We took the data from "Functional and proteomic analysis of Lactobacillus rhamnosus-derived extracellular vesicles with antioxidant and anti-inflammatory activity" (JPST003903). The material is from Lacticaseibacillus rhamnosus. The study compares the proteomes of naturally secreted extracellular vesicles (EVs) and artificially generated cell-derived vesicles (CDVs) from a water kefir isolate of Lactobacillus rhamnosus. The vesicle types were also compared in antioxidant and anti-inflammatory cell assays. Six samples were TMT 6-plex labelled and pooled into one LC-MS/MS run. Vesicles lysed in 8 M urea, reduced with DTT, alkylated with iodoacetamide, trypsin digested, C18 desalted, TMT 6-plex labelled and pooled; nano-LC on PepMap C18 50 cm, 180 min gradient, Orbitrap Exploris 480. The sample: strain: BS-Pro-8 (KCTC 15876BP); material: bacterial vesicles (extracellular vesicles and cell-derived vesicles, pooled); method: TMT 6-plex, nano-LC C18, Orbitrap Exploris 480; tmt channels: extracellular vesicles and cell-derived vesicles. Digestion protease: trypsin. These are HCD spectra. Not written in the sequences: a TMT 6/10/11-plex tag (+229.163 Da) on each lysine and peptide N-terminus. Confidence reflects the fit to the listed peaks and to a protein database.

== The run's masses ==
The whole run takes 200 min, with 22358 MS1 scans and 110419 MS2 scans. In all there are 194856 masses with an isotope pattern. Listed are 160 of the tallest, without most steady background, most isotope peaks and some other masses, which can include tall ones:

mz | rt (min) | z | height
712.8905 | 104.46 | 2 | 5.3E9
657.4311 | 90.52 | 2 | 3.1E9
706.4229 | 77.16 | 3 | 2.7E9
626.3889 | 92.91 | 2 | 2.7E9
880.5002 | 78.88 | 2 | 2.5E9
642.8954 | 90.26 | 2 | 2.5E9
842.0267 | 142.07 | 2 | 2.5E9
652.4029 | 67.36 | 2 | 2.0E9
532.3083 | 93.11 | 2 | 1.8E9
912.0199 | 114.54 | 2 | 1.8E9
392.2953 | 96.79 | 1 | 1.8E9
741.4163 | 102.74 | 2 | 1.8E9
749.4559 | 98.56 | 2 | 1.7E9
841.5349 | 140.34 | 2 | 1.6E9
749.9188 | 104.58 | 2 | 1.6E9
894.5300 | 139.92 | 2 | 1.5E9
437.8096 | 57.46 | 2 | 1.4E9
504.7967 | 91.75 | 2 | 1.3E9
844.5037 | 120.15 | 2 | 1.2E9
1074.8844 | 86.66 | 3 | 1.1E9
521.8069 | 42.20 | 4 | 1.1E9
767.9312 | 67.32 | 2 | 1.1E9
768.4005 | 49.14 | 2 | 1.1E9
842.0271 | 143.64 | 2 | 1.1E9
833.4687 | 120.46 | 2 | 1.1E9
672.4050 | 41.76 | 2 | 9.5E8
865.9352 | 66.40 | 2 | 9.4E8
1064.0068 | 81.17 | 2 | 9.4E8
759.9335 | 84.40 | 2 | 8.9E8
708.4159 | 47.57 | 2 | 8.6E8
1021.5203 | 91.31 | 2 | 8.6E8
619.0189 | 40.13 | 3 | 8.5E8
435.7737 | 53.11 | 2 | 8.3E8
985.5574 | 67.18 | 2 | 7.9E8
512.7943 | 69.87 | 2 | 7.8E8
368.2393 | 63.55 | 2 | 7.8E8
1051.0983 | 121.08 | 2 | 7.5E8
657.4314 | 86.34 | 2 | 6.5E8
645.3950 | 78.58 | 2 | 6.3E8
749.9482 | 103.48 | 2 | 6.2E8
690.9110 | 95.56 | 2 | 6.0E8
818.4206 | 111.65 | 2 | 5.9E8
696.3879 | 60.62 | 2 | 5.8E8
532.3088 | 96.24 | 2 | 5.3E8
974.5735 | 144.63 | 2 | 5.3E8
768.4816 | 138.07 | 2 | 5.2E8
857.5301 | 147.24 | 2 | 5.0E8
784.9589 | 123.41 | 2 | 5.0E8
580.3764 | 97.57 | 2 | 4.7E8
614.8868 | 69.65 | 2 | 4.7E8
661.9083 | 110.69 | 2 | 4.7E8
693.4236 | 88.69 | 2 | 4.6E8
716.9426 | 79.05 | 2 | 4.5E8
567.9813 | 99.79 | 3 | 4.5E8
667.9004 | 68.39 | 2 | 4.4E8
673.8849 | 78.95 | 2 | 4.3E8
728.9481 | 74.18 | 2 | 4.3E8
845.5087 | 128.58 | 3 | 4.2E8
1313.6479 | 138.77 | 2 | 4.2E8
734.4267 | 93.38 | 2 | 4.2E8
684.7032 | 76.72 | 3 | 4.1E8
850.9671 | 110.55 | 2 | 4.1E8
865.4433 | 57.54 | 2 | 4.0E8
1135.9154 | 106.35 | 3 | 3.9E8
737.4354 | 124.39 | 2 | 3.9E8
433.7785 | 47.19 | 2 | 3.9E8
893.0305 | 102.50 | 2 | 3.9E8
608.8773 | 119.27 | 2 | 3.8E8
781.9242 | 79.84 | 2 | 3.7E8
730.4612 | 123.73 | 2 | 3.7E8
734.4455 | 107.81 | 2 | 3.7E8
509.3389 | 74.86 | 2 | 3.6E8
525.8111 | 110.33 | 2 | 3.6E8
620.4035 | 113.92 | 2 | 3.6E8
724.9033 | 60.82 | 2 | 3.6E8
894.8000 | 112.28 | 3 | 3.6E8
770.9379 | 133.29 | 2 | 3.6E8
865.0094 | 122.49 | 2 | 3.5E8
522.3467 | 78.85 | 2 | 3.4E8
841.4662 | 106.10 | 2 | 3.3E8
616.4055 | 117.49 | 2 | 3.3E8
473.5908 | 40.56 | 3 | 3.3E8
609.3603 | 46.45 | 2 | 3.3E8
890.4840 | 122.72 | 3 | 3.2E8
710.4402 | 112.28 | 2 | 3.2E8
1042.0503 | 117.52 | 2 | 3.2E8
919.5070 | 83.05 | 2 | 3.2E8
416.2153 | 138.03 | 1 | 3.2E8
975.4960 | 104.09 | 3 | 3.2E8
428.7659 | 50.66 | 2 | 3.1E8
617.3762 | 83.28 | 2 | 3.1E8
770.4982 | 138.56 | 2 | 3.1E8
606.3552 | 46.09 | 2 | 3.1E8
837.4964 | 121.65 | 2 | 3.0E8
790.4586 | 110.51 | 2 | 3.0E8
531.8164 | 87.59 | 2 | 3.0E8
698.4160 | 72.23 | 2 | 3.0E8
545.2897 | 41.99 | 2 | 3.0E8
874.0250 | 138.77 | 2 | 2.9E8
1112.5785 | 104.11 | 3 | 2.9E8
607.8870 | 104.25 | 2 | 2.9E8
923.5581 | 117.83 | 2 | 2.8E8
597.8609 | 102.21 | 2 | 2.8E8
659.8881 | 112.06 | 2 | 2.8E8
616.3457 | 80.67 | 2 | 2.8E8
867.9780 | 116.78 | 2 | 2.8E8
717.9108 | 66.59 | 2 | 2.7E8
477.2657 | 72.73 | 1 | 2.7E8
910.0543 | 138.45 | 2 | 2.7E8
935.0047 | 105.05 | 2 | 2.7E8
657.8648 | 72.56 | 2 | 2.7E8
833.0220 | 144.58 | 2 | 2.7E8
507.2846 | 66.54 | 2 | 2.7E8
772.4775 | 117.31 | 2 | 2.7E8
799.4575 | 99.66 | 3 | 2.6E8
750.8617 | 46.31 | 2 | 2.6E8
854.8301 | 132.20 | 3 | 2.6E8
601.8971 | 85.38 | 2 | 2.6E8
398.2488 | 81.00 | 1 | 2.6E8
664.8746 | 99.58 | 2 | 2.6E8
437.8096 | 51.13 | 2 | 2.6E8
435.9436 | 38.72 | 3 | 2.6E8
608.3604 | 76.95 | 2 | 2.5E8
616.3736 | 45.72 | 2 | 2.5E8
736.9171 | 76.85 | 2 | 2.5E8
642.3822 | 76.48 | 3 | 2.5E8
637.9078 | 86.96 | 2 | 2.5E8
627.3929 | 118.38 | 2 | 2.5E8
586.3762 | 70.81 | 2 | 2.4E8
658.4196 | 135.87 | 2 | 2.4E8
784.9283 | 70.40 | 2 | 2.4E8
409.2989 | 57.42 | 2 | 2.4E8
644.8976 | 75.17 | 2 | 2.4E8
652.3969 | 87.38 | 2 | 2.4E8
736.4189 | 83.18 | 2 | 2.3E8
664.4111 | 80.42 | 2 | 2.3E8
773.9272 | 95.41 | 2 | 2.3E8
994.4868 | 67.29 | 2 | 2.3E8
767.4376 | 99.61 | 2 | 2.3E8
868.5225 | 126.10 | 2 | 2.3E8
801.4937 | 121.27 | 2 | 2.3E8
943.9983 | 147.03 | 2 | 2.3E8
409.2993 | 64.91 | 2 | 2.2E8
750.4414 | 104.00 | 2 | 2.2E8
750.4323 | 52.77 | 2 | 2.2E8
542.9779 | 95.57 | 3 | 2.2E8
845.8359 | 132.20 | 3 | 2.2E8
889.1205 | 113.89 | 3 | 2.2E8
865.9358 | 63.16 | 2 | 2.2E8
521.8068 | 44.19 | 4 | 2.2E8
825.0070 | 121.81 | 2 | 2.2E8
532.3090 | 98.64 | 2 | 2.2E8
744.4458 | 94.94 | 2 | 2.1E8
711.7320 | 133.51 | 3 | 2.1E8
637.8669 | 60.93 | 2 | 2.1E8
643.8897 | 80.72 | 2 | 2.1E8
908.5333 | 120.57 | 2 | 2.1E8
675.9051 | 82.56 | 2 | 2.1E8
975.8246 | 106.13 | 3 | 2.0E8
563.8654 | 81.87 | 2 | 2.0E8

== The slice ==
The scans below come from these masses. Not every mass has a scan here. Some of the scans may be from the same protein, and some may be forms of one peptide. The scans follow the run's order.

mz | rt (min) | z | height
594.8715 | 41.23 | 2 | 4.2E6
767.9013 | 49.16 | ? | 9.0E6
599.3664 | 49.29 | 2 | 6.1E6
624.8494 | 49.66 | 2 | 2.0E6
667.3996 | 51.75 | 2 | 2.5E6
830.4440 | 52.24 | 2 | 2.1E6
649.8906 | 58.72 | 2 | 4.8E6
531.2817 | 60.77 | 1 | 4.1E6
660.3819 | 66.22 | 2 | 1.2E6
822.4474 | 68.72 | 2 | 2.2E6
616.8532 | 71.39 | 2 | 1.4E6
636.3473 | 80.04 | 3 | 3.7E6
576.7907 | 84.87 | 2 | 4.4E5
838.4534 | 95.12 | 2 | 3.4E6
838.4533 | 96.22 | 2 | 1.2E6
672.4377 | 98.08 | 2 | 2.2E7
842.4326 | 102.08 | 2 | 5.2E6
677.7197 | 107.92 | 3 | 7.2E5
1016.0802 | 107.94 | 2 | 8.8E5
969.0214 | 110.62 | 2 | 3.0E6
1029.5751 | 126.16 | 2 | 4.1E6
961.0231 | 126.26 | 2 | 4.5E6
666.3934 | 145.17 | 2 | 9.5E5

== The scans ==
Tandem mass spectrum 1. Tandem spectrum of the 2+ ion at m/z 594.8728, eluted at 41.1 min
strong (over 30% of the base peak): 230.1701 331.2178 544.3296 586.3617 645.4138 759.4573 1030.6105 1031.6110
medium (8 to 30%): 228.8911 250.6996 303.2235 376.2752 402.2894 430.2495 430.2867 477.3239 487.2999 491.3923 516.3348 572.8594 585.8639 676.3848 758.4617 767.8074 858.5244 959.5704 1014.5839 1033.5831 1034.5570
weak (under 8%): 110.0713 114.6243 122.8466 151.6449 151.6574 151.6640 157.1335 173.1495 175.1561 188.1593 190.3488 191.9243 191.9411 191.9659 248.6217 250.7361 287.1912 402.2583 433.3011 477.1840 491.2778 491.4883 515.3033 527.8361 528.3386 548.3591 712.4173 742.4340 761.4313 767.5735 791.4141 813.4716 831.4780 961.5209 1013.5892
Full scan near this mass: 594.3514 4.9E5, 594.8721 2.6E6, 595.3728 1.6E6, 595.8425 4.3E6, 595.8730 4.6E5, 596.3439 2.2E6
Leading candidate: TVNPATK [firm]
From: Peptide ABC transporter substrate-binding protein (BWR10_05740, A0AAX0K2J2)
Assignments: 230.17 is cleaved tag, 645.41 is y4, 544.33 is b3, 759.46 is y5, 331.22 is b1, 586.36 is prec-NH3++, 430.29 is b2, 858.52 is y6, 585.86 is prec-H2O++, 376.28 is y1, 477.32 is y2, 402.29 is a2, 516.33 is a3, 303.22 is a1, 712.42 is b5, 548.36 is y3, 813.47 is b6, 742.43 is y5-NH3

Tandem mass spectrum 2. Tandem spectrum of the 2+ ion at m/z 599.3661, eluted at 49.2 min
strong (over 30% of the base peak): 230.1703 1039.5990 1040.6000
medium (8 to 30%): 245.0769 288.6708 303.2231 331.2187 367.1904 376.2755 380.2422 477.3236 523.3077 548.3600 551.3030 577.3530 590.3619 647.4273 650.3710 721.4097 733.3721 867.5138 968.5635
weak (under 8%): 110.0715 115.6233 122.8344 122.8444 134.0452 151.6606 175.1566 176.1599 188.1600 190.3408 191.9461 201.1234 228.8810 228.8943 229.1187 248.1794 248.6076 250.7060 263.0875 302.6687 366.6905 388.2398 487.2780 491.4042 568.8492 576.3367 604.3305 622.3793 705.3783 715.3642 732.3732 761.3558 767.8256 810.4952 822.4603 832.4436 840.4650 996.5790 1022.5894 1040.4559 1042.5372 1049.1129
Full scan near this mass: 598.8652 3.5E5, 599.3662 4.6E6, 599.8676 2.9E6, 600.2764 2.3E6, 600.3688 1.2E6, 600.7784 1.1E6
Leading candidate: TGYVATK [firm]
From: Peptide ABC transporter substrate-binding protein (BWR10_05740, A0AAX0K2J2)
Assignments: 230.17 is cleaved tag, 548.36 is y3, 551.30 is b3, 867.51 is y6, 650.37 is b4, 376.28 is y1, 590.36 is prec-H2O++, 647.43 is y4, 331.22 is b1, 477.32 is y2, 721.41 is b5, 523.31 is a3, 303.22 is a1, 388.24 is b2, 810.50 is y5, 822.46 is b6, 622.38 is a4

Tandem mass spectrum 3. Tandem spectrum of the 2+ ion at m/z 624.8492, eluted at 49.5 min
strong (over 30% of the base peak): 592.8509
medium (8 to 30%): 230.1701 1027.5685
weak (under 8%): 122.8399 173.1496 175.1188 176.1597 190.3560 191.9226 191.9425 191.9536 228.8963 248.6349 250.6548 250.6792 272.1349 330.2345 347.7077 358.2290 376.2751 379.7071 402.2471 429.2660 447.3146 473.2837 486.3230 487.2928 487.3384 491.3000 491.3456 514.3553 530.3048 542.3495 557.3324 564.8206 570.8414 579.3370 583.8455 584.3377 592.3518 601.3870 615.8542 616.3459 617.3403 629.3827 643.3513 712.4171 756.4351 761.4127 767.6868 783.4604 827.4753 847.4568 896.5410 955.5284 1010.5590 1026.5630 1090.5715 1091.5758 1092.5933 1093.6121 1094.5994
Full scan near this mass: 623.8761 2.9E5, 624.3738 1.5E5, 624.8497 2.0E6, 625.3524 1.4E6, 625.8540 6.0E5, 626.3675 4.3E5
Leading candidate: QAISM[+15.9949]AINR [good]
From: Peptide ABC transporter substrate-binding protein (BWR10_05740, A0AAX0K2J2)
Assignments: 592.85 is prec-CH4SO++, 230.17 is cleaved tag, 175.12 is y1, 429.27 is b2, 358.23 is b1, 783.46 is b6-CH4SO, 827.48 is y8-CH4SO, 542.35 is b3, 272.13 is y2-NH3, 601.39 is a4, 896.54 is b7-CH4SO, 643.35 is y6-CH4SO, 756.44 is y7-CH4SO, 330.23 is a1, 847.46 is b6, 514.36 is a3, 629.38 is b4, 712.42 is b5-CH4SO, 402.25 is y3, 473.28 is y4

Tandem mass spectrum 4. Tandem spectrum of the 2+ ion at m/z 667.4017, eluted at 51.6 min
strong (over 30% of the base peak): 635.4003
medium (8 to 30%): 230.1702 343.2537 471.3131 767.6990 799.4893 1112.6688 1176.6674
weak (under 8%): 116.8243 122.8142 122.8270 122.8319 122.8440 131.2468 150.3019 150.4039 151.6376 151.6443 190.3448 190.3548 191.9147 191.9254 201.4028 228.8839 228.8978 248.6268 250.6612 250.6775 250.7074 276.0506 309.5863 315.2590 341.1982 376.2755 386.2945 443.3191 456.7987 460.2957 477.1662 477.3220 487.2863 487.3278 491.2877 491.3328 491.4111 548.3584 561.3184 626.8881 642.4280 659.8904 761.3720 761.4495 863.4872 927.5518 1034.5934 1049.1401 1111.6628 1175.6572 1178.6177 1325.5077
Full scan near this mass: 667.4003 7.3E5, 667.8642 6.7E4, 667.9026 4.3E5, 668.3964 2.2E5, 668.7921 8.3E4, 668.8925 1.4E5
Leading candidate: LQPAM[+15.9949]ATK [fair]
From: Peptide ABC transporter substrate-binding protein (BWR10_05740, A0AAX0K2J2), if the peptide is right
Assignments: 635.40 is prec-CH4SO++, 471.31 is b2, 799.49 is y6-CH4SO, 230.17 is cleaved tag, 343.25 is b1, 376.28 is y1, 863.49 is y6, 315.26 is a1, 443.32 is a2, 460.30 is y2-NH3, 477.32 is y2, 548.36 is y3

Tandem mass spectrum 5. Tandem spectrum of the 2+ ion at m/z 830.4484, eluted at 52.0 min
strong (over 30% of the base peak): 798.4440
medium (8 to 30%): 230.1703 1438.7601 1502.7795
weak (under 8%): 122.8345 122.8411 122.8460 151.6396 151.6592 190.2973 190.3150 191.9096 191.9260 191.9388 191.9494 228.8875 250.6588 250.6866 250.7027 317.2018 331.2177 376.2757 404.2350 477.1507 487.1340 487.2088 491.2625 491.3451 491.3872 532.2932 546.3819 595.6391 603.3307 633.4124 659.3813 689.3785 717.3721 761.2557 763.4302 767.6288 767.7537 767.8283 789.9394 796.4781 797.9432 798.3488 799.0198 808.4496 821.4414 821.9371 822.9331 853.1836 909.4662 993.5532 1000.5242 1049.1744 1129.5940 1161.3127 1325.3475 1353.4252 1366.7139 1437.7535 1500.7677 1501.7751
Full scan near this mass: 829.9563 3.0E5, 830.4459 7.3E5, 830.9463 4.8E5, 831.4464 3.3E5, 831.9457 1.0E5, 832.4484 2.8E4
Leading candidate: SSQANM[+15.9949]YSGIK [good]
From: Peptide ABC transporter substrate-binding protein (BWR10_05740, A0AAX0K2J2)
Assignments: 798.44 is prec-CH4SO++, 230.17 is cleaved tag, 376.28 is y1, 821.94 is prec-NH3++, 532.29 is b3, 821.44 is prec-H2O++, 717.37 is b5, 603.33 is b4, 546.38 is y3, 317.20 is b1, 404.24 is b2, 689.38 is a5, 993.55 is y7-CH4SO, 796.48 is y5, 633.41 is y4

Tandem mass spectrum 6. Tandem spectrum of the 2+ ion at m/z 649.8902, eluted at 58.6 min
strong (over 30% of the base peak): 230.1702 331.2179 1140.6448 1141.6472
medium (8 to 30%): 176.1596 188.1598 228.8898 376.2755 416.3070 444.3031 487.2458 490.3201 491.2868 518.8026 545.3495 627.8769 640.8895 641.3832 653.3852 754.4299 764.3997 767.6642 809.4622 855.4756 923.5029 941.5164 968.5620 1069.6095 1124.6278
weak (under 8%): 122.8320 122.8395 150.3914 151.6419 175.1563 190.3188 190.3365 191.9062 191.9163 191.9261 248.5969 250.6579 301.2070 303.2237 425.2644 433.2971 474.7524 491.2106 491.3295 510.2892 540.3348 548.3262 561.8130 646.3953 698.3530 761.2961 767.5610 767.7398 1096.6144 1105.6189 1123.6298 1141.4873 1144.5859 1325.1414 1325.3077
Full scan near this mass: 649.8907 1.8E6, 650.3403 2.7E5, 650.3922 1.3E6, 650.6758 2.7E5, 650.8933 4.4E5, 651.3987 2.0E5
Leading candidate: TITTYNK [firm]
From: Peptide ABC transporter substrate-binding protein (BWR10_05740, A0AAX0K2J2)
Assignments: 230.17 is cleaved tag, 331.22 is b1, 855.48 is y5, 444.30 is b2, 376.28 is y1, 968.56 is y6, 640.89 is prec-H2O++, 754.43 is y4, 490.32 is y2, 809.46 is b5, 545.35 is b3, 923.50 is b6, 653.39 is y3, 416.31 is a2, 646.40 is b4, 303.22 is a1

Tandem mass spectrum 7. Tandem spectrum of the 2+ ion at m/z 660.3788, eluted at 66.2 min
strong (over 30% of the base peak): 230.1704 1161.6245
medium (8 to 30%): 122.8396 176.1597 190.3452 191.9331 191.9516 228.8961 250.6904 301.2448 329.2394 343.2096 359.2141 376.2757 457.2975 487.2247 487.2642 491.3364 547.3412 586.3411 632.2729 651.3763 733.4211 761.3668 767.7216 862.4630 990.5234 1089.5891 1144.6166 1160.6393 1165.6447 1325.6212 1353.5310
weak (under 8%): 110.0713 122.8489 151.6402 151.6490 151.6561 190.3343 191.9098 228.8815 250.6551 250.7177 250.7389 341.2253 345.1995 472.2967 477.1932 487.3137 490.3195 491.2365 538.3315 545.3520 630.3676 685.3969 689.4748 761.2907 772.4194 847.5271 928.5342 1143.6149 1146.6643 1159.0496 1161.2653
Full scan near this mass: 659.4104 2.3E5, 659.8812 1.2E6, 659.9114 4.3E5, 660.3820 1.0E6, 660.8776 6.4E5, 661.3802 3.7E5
Leading candidate: VQEWGNK selected as M+1 [firm]
From: Peptide ABC transporter substrate-binding protein (BWR10_05740, A0AAX0K2J2)
Assignments: 230.17 is cleaved tag, 329.24 is b1, 301.24 is a1, 376.28 is y1, 990.52 is y6, 733.42 is y4, 586.34 is b3, 457.30 is b2, 547.34 is y3, 862.46 is y5, 490.32 is y2, 772.42 is b4

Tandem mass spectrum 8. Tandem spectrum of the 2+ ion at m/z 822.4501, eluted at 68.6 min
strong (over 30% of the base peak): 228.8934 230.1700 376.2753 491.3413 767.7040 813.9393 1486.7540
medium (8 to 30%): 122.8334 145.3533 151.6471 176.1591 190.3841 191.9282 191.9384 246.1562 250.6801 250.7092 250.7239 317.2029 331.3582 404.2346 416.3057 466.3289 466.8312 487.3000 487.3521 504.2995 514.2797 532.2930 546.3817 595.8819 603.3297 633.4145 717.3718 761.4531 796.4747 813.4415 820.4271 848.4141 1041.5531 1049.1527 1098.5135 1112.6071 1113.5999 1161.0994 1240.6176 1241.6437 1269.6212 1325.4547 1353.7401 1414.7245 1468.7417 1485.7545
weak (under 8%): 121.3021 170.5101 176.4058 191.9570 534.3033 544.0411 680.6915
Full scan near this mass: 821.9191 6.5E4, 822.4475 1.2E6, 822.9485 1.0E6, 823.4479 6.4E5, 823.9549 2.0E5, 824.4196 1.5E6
Compared with scan 5, this peptide measures about 16.00 Da lighter. Recurring here: that scan's b2, b3, b4, b5, y1, y3, y4 and y5.
Leading candidate: SSQANMYSGIK [firm]
From: Peptide ABC transporter substrate-binding protein (BWR10_05740, A0AAX0K2J2)
Assignments: 230.17 is cleaved tag, 376.28 is y1, 813.94 is prec-NH3++, 633.41 is y4, 796.47 is y5, 717.37 is b5, 848.41 is b6, 317.20 is b1, 532.29 is b3, 546.38 is y3, 404.23 is b2, 813.44 is prec-H2O++, 1041.55 is y7, 1098.51 is b8, 603.33 is b4, 514.28 is b3-H2O, 504.30 is a3, 1112.61 is y8

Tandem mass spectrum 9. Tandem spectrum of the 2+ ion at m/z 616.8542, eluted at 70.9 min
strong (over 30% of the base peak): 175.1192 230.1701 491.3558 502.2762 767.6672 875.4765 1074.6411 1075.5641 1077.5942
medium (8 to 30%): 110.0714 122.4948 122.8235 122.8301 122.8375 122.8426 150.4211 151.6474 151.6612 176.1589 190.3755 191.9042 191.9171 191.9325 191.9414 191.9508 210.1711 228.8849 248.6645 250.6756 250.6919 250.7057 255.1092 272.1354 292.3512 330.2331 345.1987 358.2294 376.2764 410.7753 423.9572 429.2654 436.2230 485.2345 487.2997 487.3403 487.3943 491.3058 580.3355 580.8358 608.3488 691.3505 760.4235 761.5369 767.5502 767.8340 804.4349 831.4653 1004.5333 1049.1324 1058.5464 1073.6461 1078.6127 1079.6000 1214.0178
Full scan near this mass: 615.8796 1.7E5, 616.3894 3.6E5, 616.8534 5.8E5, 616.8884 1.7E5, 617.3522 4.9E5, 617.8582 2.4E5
Relative to scan 3, the neutral mass is about 15.99 Da lighter. Shared peaks include that scan's b1, b2 and y1. Shifted by that mass: scan 3's b6 to 831.47.
Leading candidate: QAISMAINR [firm]
From: Peptide ABC transporter substrate-binding protein (BWR10_05740, A0AAX0K2J2)
Assignments: 230.17 is cleaved tag, 175.12 is y1, 875.48 is y8, 691.35 is y6, 760.42 is b5, 358.23 is b1, 831.47 is b6, 330.23 is a1, 804.43 is y7, 429.27 is b2, 272.14 is y2-NH3

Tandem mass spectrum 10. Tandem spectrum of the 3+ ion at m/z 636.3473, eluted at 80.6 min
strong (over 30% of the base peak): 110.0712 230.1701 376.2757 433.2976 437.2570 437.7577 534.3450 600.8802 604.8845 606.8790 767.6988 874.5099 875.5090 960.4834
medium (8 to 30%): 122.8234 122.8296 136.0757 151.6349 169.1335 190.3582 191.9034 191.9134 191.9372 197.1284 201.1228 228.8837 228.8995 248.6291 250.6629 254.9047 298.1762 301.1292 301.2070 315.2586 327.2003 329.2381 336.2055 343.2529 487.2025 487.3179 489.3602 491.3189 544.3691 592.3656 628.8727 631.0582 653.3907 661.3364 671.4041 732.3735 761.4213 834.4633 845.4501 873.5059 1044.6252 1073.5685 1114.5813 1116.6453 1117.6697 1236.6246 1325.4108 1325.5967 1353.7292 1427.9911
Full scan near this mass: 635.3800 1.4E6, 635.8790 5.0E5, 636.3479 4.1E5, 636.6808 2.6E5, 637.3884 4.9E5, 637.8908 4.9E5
Leading candidate: DTNTALDLYHTGK [firm]
From: Peptide ABC transporter substrate-binding protein (BWR10_05740, A0AAX0K2J2)
Assignments: 230.17 is cleaved tag, 110.07 is immonium H, 960.48 is b7, 534.35 is y3, 433.30 is y2, 376.28 is y1, 336.21 is y4++, 1073.57 is b8, 671.40 is y4, 327.20 is y4-H2O++, 136.08 is immonium Y, 732.37 is b5, 834.46 is y5, 653.39 is y4-H2O, 1236.62 is b9, 661.34 is b4, 845.45 is b6

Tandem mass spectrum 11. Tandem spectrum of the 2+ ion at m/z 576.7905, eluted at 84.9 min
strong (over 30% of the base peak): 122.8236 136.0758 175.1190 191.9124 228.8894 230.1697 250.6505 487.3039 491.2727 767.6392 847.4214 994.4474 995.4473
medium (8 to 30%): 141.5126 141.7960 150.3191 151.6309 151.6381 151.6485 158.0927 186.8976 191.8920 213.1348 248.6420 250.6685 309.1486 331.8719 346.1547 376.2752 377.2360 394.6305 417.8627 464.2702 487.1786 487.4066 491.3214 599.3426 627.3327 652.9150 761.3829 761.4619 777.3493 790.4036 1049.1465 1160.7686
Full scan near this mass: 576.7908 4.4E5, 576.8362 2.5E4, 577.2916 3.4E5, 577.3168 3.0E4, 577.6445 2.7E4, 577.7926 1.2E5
Leading candidate: FSYYGMR [firm]
From: Di-/tripeptide transporter (E6L36_05485, A0AB74IBN9)
Assignments: 230.17 is cleaved tag, 175.12 is y1, 847.42 is b5, 136.08 is immonium Y, 464.27 is b2, 790.40 is b4, 158.09 is y1-NH3, 627.33 is b3, 599.34 is a3, 377.24 is b1, 346.15 is y3-NH3

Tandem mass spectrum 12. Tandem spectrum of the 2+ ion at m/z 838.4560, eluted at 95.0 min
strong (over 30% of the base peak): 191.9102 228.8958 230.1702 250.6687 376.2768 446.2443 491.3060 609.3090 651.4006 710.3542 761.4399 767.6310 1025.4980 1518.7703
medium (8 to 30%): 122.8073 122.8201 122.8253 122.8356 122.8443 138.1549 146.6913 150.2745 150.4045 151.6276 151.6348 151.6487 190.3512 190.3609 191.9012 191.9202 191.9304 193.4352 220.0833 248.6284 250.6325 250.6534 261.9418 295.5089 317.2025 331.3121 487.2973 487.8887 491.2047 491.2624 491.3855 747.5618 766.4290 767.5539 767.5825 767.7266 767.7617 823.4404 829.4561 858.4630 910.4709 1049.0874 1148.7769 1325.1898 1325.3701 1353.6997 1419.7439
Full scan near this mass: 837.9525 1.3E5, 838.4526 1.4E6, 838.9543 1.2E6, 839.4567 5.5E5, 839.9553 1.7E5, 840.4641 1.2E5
Leading candidate: SEYTLSN[+0.9840]GAFK [good]
From: Peptide ABC transporter substrate-binding protein (BWR10_05740, A0AAX0K2J2)
Assignments: 651.40 is y4, 230.17 is cleaved tag, 1025.50 is b7, 446.24 is b2, 710.35 is b4, 376.28 is y1, 609.31 is b3, 823.44 is b5, 766.43 is y5, 317.20 is b1, 910.47 is b6

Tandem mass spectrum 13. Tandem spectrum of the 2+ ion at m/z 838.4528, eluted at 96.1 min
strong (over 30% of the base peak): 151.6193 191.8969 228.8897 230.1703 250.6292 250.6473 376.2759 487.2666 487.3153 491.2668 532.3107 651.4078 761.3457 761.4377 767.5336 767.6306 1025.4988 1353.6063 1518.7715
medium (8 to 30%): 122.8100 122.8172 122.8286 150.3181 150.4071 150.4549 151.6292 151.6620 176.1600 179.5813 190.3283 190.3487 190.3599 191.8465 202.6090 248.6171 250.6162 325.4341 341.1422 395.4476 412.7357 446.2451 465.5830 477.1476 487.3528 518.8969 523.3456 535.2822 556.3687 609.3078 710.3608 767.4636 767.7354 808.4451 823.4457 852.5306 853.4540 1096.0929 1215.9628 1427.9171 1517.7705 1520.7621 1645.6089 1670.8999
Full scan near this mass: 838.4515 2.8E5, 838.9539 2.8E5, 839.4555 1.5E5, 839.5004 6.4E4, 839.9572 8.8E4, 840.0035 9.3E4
The same precursor as scan 12. Shared peaks include that scan's b2, b3, b4, b5, b7, y1 and y4.
Leading candidate: SEYTLSN[+0.9840]GAFK [fair]
From: Peptide ABC transporter substrate-binding protein (BWR10_05740, A0AAX0K2J2), if the peptide is right
Assignments: 230.17 is cleaved tag, 376.28 is y1, 1025.50 is b7, 651.41 is y4, 823.45 is b5, 523.35 is y2, 609.31 is b3, 853.45 is y6, 710.36 is b4, 446.25 is b2

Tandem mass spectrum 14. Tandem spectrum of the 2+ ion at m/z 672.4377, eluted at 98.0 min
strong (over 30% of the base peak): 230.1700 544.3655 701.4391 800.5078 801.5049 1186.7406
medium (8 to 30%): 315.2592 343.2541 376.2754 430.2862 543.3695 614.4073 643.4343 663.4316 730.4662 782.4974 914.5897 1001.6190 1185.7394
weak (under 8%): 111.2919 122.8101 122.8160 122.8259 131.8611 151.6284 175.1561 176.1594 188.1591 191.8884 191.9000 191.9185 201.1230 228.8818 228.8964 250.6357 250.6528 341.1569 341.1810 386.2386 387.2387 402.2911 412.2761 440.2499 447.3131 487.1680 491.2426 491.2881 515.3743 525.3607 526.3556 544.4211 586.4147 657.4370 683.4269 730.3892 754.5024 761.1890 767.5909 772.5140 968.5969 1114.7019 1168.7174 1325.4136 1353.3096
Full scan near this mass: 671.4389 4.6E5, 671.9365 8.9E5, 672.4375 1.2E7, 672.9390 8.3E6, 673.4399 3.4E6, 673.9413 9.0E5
Leading candidate: ISIASVPAK [firm]
From: Peptide ABC transporter substrate-binding protein (BWR10_05740, A0AAX0K2J2)
Assignments: 544.37 is y3, 230.17 is cleaved tag, 701.44 is b5, 801.50 is y6, 800.51 is b6, 343.25 is b1, 1001.62 is y8, 430.29 is b2, 614.41 is b4, 543.37 is b3, 376.28 is y1, 782.50 is b6-H2O, 315.26 is a1, 730.47 is y5, 643.43 is y4, 663.43 is prec-H2O++, 914.59 is y7, 515.37 is a3, 683.43 is b5-H2O, 772.51 is a6, 525.36 is b3-H2O, 968.60 is b8, 447.31 is y2, 402.29 is a2, 526.36 is y3-H2O, 586.41 is a4, 201.12 is int(SI), 412.28 is b2-H2O

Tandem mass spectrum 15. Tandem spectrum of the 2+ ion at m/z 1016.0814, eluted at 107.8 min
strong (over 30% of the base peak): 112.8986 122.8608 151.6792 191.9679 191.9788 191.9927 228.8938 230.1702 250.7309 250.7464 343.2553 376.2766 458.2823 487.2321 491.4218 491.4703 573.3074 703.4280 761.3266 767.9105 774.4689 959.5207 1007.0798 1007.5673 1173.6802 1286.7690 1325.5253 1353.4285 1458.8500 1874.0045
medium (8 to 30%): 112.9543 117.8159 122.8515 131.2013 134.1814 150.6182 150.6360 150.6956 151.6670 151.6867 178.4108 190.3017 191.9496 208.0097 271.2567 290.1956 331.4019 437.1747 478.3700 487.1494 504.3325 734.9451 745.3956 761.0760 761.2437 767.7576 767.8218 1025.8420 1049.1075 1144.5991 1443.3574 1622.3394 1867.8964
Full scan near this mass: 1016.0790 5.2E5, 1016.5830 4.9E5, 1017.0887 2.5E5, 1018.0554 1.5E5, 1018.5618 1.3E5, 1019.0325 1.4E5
Leading candidate: LDDATLTGQLAAQQK [firm]
From: Peptide ABC transporter substrate-binding protein (BWR10_05740, A0AAX0K2J2)
Assignments: 573.31 is b3, 230.17 is cleaved tag, 1007.57 is prec-NH3++, 376.28 is y1, 1458.85 is y12, 458.28 is b2, 1007.08 is prec-H2O++, 1286.77 is y10, 343.26 is b1, 959.52 is b7, 774.47 is y5, 703.43 is y4, 1173.68 is y9, 745.40 is b5, 1144.60 is b9, 504.33 is y2

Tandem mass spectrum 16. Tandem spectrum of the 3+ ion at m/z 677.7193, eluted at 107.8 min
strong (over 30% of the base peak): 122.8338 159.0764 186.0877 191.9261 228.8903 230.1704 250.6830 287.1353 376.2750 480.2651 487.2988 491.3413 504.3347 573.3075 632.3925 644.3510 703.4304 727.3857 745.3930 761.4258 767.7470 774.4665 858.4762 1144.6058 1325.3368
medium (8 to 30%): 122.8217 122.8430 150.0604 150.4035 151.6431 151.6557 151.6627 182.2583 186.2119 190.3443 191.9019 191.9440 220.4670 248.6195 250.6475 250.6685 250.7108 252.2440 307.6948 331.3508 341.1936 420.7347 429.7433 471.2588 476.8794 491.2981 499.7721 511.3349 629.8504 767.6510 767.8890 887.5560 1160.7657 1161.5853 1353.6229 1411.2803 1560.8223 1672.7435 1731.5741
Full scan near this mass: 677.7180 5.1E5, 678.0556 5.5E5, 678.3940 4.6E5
Same neutral mass as scan 15, at another charge and at about the same time. The peaks in common include scan 15's b3, b5, b9, y1, y2, y4 and y5.
Leading candidate: LDDATLTGQLAAQQK [firm]
From: Peptide ABC transporter substrate-binding protein (BWR10_05740, A0AAX0K2J2)
Assignments: 703.43 is y4, 504.33 is y2, 858.48 is b6, 376.28 is y1, 774.47 is y5, 745.39 is b5, 1144.61 is b9, 573.31 is b3, 632.39 is y3, 644.35 is b4, 727.39 is b5-H2O, 287.14 is int(TGQ), 230.17 is cleaved tag, 887.56 is y6

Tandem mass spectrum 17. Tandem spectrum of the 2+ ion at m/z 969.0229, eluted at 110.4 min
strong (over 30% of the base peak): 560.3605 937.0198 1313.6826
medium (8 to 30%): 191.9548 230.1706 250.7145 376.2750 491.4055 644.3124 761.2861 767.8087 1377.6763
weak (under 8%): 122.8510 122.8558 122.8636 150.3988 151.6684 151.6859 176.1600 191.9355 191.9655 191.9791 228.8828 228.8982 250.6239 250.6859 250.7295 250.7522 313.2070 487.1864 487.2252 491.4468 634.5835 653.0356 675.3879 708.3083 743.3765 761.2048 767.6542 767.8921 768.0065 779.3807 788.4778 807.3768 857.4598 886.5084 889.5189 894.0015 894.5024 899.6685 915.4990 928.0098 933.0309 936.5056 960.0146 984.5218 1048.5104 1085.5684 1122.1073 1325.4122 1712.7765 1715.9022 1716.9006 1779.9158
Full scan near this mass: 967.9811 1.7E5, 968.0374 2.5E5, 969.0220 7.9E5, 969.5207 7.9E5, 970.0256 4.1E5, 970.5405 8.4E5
Leading candidate: M[+15.9949]ESDVLQTLDPSK [firm]
From: Peptide ABC transporter substrate-binding protein (BWR10_05740, A0AAX0K2J2)
Assignments: 937.02 is prec-CH4SO++, 560.36 is y3, 1313.68 is b10-CH4SO, 376.28 is y1, 644.31 is b4-CH4SO, 230.17 is cleaved tag, 1377.68 is b10, 675.39 is y4, 743.38 is b5-CH4SO, 708.31 is b4, 889.52 is y6, 984.52 is b7-CH4SO, 1048.51 is b7, 788.48 is y5, 960.01 is prec-H2O++, 807.38 is b5, 779.38 is a5, 1085.57 is b8-CH4SO

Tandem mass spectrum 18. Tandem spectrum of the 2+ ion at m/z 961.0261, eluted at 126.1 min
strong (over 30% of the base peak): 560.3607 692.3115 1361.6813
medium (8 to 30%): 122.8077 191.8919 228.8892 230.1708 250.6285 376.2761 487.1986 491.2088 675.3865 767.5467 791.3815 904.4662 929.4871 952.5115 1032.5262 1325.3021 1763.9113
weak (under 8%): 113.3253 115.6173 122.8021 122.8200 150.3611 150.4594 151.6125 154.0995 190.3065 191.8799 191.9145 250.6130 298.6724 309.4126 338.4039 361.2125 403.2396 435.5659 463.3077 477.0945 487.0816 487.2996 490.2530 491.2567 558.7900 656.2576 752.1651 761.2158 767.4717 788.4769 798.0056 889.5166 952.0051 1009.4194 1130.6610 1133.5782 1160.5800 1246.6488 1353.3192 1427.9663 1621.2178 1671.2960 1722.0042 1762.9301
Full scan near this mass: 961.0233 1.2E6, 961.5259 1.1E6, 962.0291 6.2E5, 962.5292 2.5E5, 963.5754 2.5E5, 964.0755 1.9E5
Against scan 17, this peptide measures about 15.99 Da lighter. Shared peaks include scan 17's y1, y3, y4, y5 and y6. Moved by the same mass: that scan's b4 to 692.31, b5 to 791.38, b7 to 1032.53, b10 to 1361.68.
Leading candidate: MESDVLQTLDPSK [firm]
From: Peptide ABC transporter substrate-binding protein (BWR10_05740, A0AAX0K2J2)
Assignments: 560.36 is y3, 1361.68 is b10, 692.31 is b4, 230.17 is cleaved tag, 904.47 is b6, 952.51 is prec-NH3++, 1032.53 is b7, 376.28 is y1, 791.38 is b5, 675.39 is y4, 1130.66 is y8, 889.52 is y6, 1246.65 is b9, 490.25 is b2, 361.21 is b1, 788.48 is y5, 463.31 is y2, 1133.58 is b8

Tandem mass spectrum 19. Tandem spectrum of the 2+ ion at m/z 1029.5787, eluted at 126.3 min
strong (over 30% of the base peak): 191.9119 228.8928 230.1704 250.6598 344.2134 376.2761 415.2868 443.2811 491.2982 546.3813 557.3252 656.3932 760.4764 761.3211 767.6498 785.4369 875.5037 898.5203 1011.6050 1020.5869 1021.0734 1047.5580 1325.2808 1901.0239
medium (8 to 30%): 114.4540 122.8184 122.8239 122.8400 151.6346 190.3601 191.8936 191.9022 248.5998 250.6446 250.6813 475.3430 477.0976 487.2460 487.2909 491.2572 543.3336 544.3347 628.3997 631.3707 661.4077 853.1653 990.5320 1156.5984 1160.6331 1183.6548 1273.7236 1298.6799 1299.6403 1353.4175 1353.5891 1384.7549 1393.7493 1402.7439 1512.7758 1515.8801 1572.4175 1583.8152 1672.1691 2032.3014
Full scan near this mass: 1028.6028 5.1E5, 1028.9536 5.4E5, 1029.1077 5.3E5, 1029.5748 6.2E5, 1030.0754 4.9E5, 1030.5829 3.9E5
Leading candidate: NVNVELLGDDVDAVK [firm]
From: Peptide ABC transporter substrate-binding protein (BWR10_05740, A0AAX0K2J2)
Assignments: 376.28 is y1, 230.17 is cleaved tag, 546.38 is y3, 785.44 is b5, 443.28 is b2, 898.52 is b6, 1011.61 is b7, 1047.56 is y8, 344.21 is b1, 557.33 is b3, 875.50 is y6, 656.39 is b4, 1021.07 is prec-NH3++, 415.29 is a2, 760.48 is y5, 1298.68 is b10, 1512.78 is b12, 661.41 is y4, 628.40 is a4, 1160.63 is y9, 1273.72 is y10, 1183.65 is b9, 990.53 is y7, 1384.75 is y11-H2O, 475.34 is y2, 1583.82 is b13

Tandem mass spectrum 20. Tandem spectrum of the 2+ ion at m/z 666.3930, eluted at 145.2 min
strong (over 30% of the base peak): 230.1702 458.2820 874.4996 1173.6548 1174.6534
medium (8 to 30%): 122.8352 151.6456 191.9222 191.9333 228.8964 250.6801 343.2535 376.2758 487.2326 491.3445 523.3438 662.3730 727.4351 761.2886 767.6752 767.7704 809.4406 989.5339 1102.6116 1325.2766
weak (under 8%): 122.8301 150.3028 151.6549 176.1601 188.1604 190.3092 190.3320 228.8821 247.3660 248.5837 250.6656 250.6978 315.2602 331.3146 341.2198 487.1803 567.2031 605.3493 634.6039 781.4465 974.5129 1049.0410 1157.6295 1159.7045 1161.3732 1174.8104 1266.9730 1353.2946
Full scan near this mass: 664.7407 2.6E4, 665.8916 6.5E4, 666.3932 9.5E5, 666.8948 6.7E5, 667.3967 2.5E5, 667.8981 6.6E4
Leading candidate: LDFGFFK [firm]
From: Di-/tripeptide transporter (E6L36_05485, A0AB74IBN9)
Assignments: 458.28 is b2, 230.17 is cleaved tag, 874.50 is y5, 989.53 is y6, 727.44 is y4, 376.28 is y1, 343.25 is b1, 662.37 is b4, 523.34 is y2, 809.44 is b5, 315.26 is a1, 605.35 is b3, 781.45 is a5

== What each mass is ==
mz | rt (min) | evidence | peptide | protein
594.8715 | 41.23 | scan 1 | TVNPATK | Peptide ABC transporter substrate-binding protein (A0AAX0K2J2)
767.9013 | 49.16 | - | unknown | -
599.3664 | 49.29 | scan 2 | TGYVATK | Peptide ABC transporter substrate-binding protein (A0AAX0K2J2)
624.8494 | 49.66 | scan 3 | QAISM[+15.9949]AINR | Peptide ABC transporter substrate-binding protein (A0AAX0K2J2)
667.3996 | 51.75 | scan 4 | LQPAM[+15.9949]ATK (uncertain) | Peptide ABC transporter substrate-binding protein (A0AAX0K2J2), if the peptide is right
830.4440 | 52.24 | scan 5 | SSQANM[+15.9949]YSGIK | Peptide ABC transporter substrate-binding protein (A0AAX0K2J2)
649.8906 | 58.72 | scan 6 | TITTYNK | Peptide ABC transporter substrate-binding protein (A0AAX0K2J2)
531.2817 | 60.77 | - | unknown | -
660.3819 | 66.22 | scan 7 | VQEWGNK selected as M+1 | Peptide ABC transporter substrate-binding protein (A0AAX0K2J2)
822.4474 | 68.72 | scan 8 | SSQANMYSGIK | Peptide ABC transporter substrate-binding protein (A0AAX0K2J2)
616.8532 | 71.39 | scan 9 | QAISMAINR | Peptide ABC transporter substrate-binding protein (A0AAX0K2J2)
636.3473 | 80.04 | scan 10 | DTNTALDLYHTGK | Peptide ABC transporter substrate-binding protein (A0AAX0K2J2)
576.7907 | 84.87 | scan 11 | FSYYGMR | Di-/tripeptide transporter (A0AB74IBN9)
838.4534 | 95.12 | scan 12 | SEYTLSN[+0.9840]GAFK | Peptide ABC transporter substrate-binding protein (A0AAX0K2J2)
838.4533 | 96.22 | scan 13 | SEYTLSN[+0.9840]GAFK (uncertain) | Peptide ABC transporter substrate-binding protein (A0AAX0K2J2), if the peptide is right
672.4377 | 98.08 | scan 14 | ISIASVPAK | Peptide ABC transporter substrate-binding protein (A0AAX0K2J2)
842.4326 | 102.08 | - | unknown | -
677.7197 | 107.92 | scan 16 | LDDATLTGQLAAQQK | Peptide ABC transporter substrate-binding protein (A0AAX0K2J2)
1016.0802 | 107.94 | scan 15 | LDDATLTGQLAAQQK | Peptide ABC transporter substrate-binding protein (A0AAX0K2J2)
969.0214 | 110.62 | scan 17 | M[+15.9949]ESDVLQTLDPSK | Peptide ABC transporter substrate-binding protein (A0AAX0K2J2)
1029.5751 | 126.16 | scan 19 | NVNVELLGDDVDAVK | Peptide ABC transporter substrate-binding protein (A0AAX0K2J2)
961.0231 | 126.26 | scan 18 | MESDVLQTLDPSK | Peptide ABC transporter substrate-binding protein (A0AAX0K2J2)
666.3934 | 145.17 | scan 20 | LDFGFFK | Di-/tripeptide transporter (A0AB74IBN9)

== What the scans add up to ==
- Scans 1, 2, 3, 5, 6, 7, 8, 9, 10, 12, 14, 15, 16, 17, 18 and 19: 12 peptides of Peptide ABC transporter substrate-binding protein (BWR10_05740, A0AAX0K2J2). These scans cover residues 42-54, 124-141, 194-200, 205-215, 252-279, 282-288, 312-320, 363-369, 387-401 and 420-428 of its 546 residues. Scans 4 and 13 may belong here too.
- Scans 11 and 20: 2 peptides of Di-/tripeptide transporter (E6L36_05485, A0AB74IBN9). These scans cover residues 28-34 and 317-323 of its 488 residues.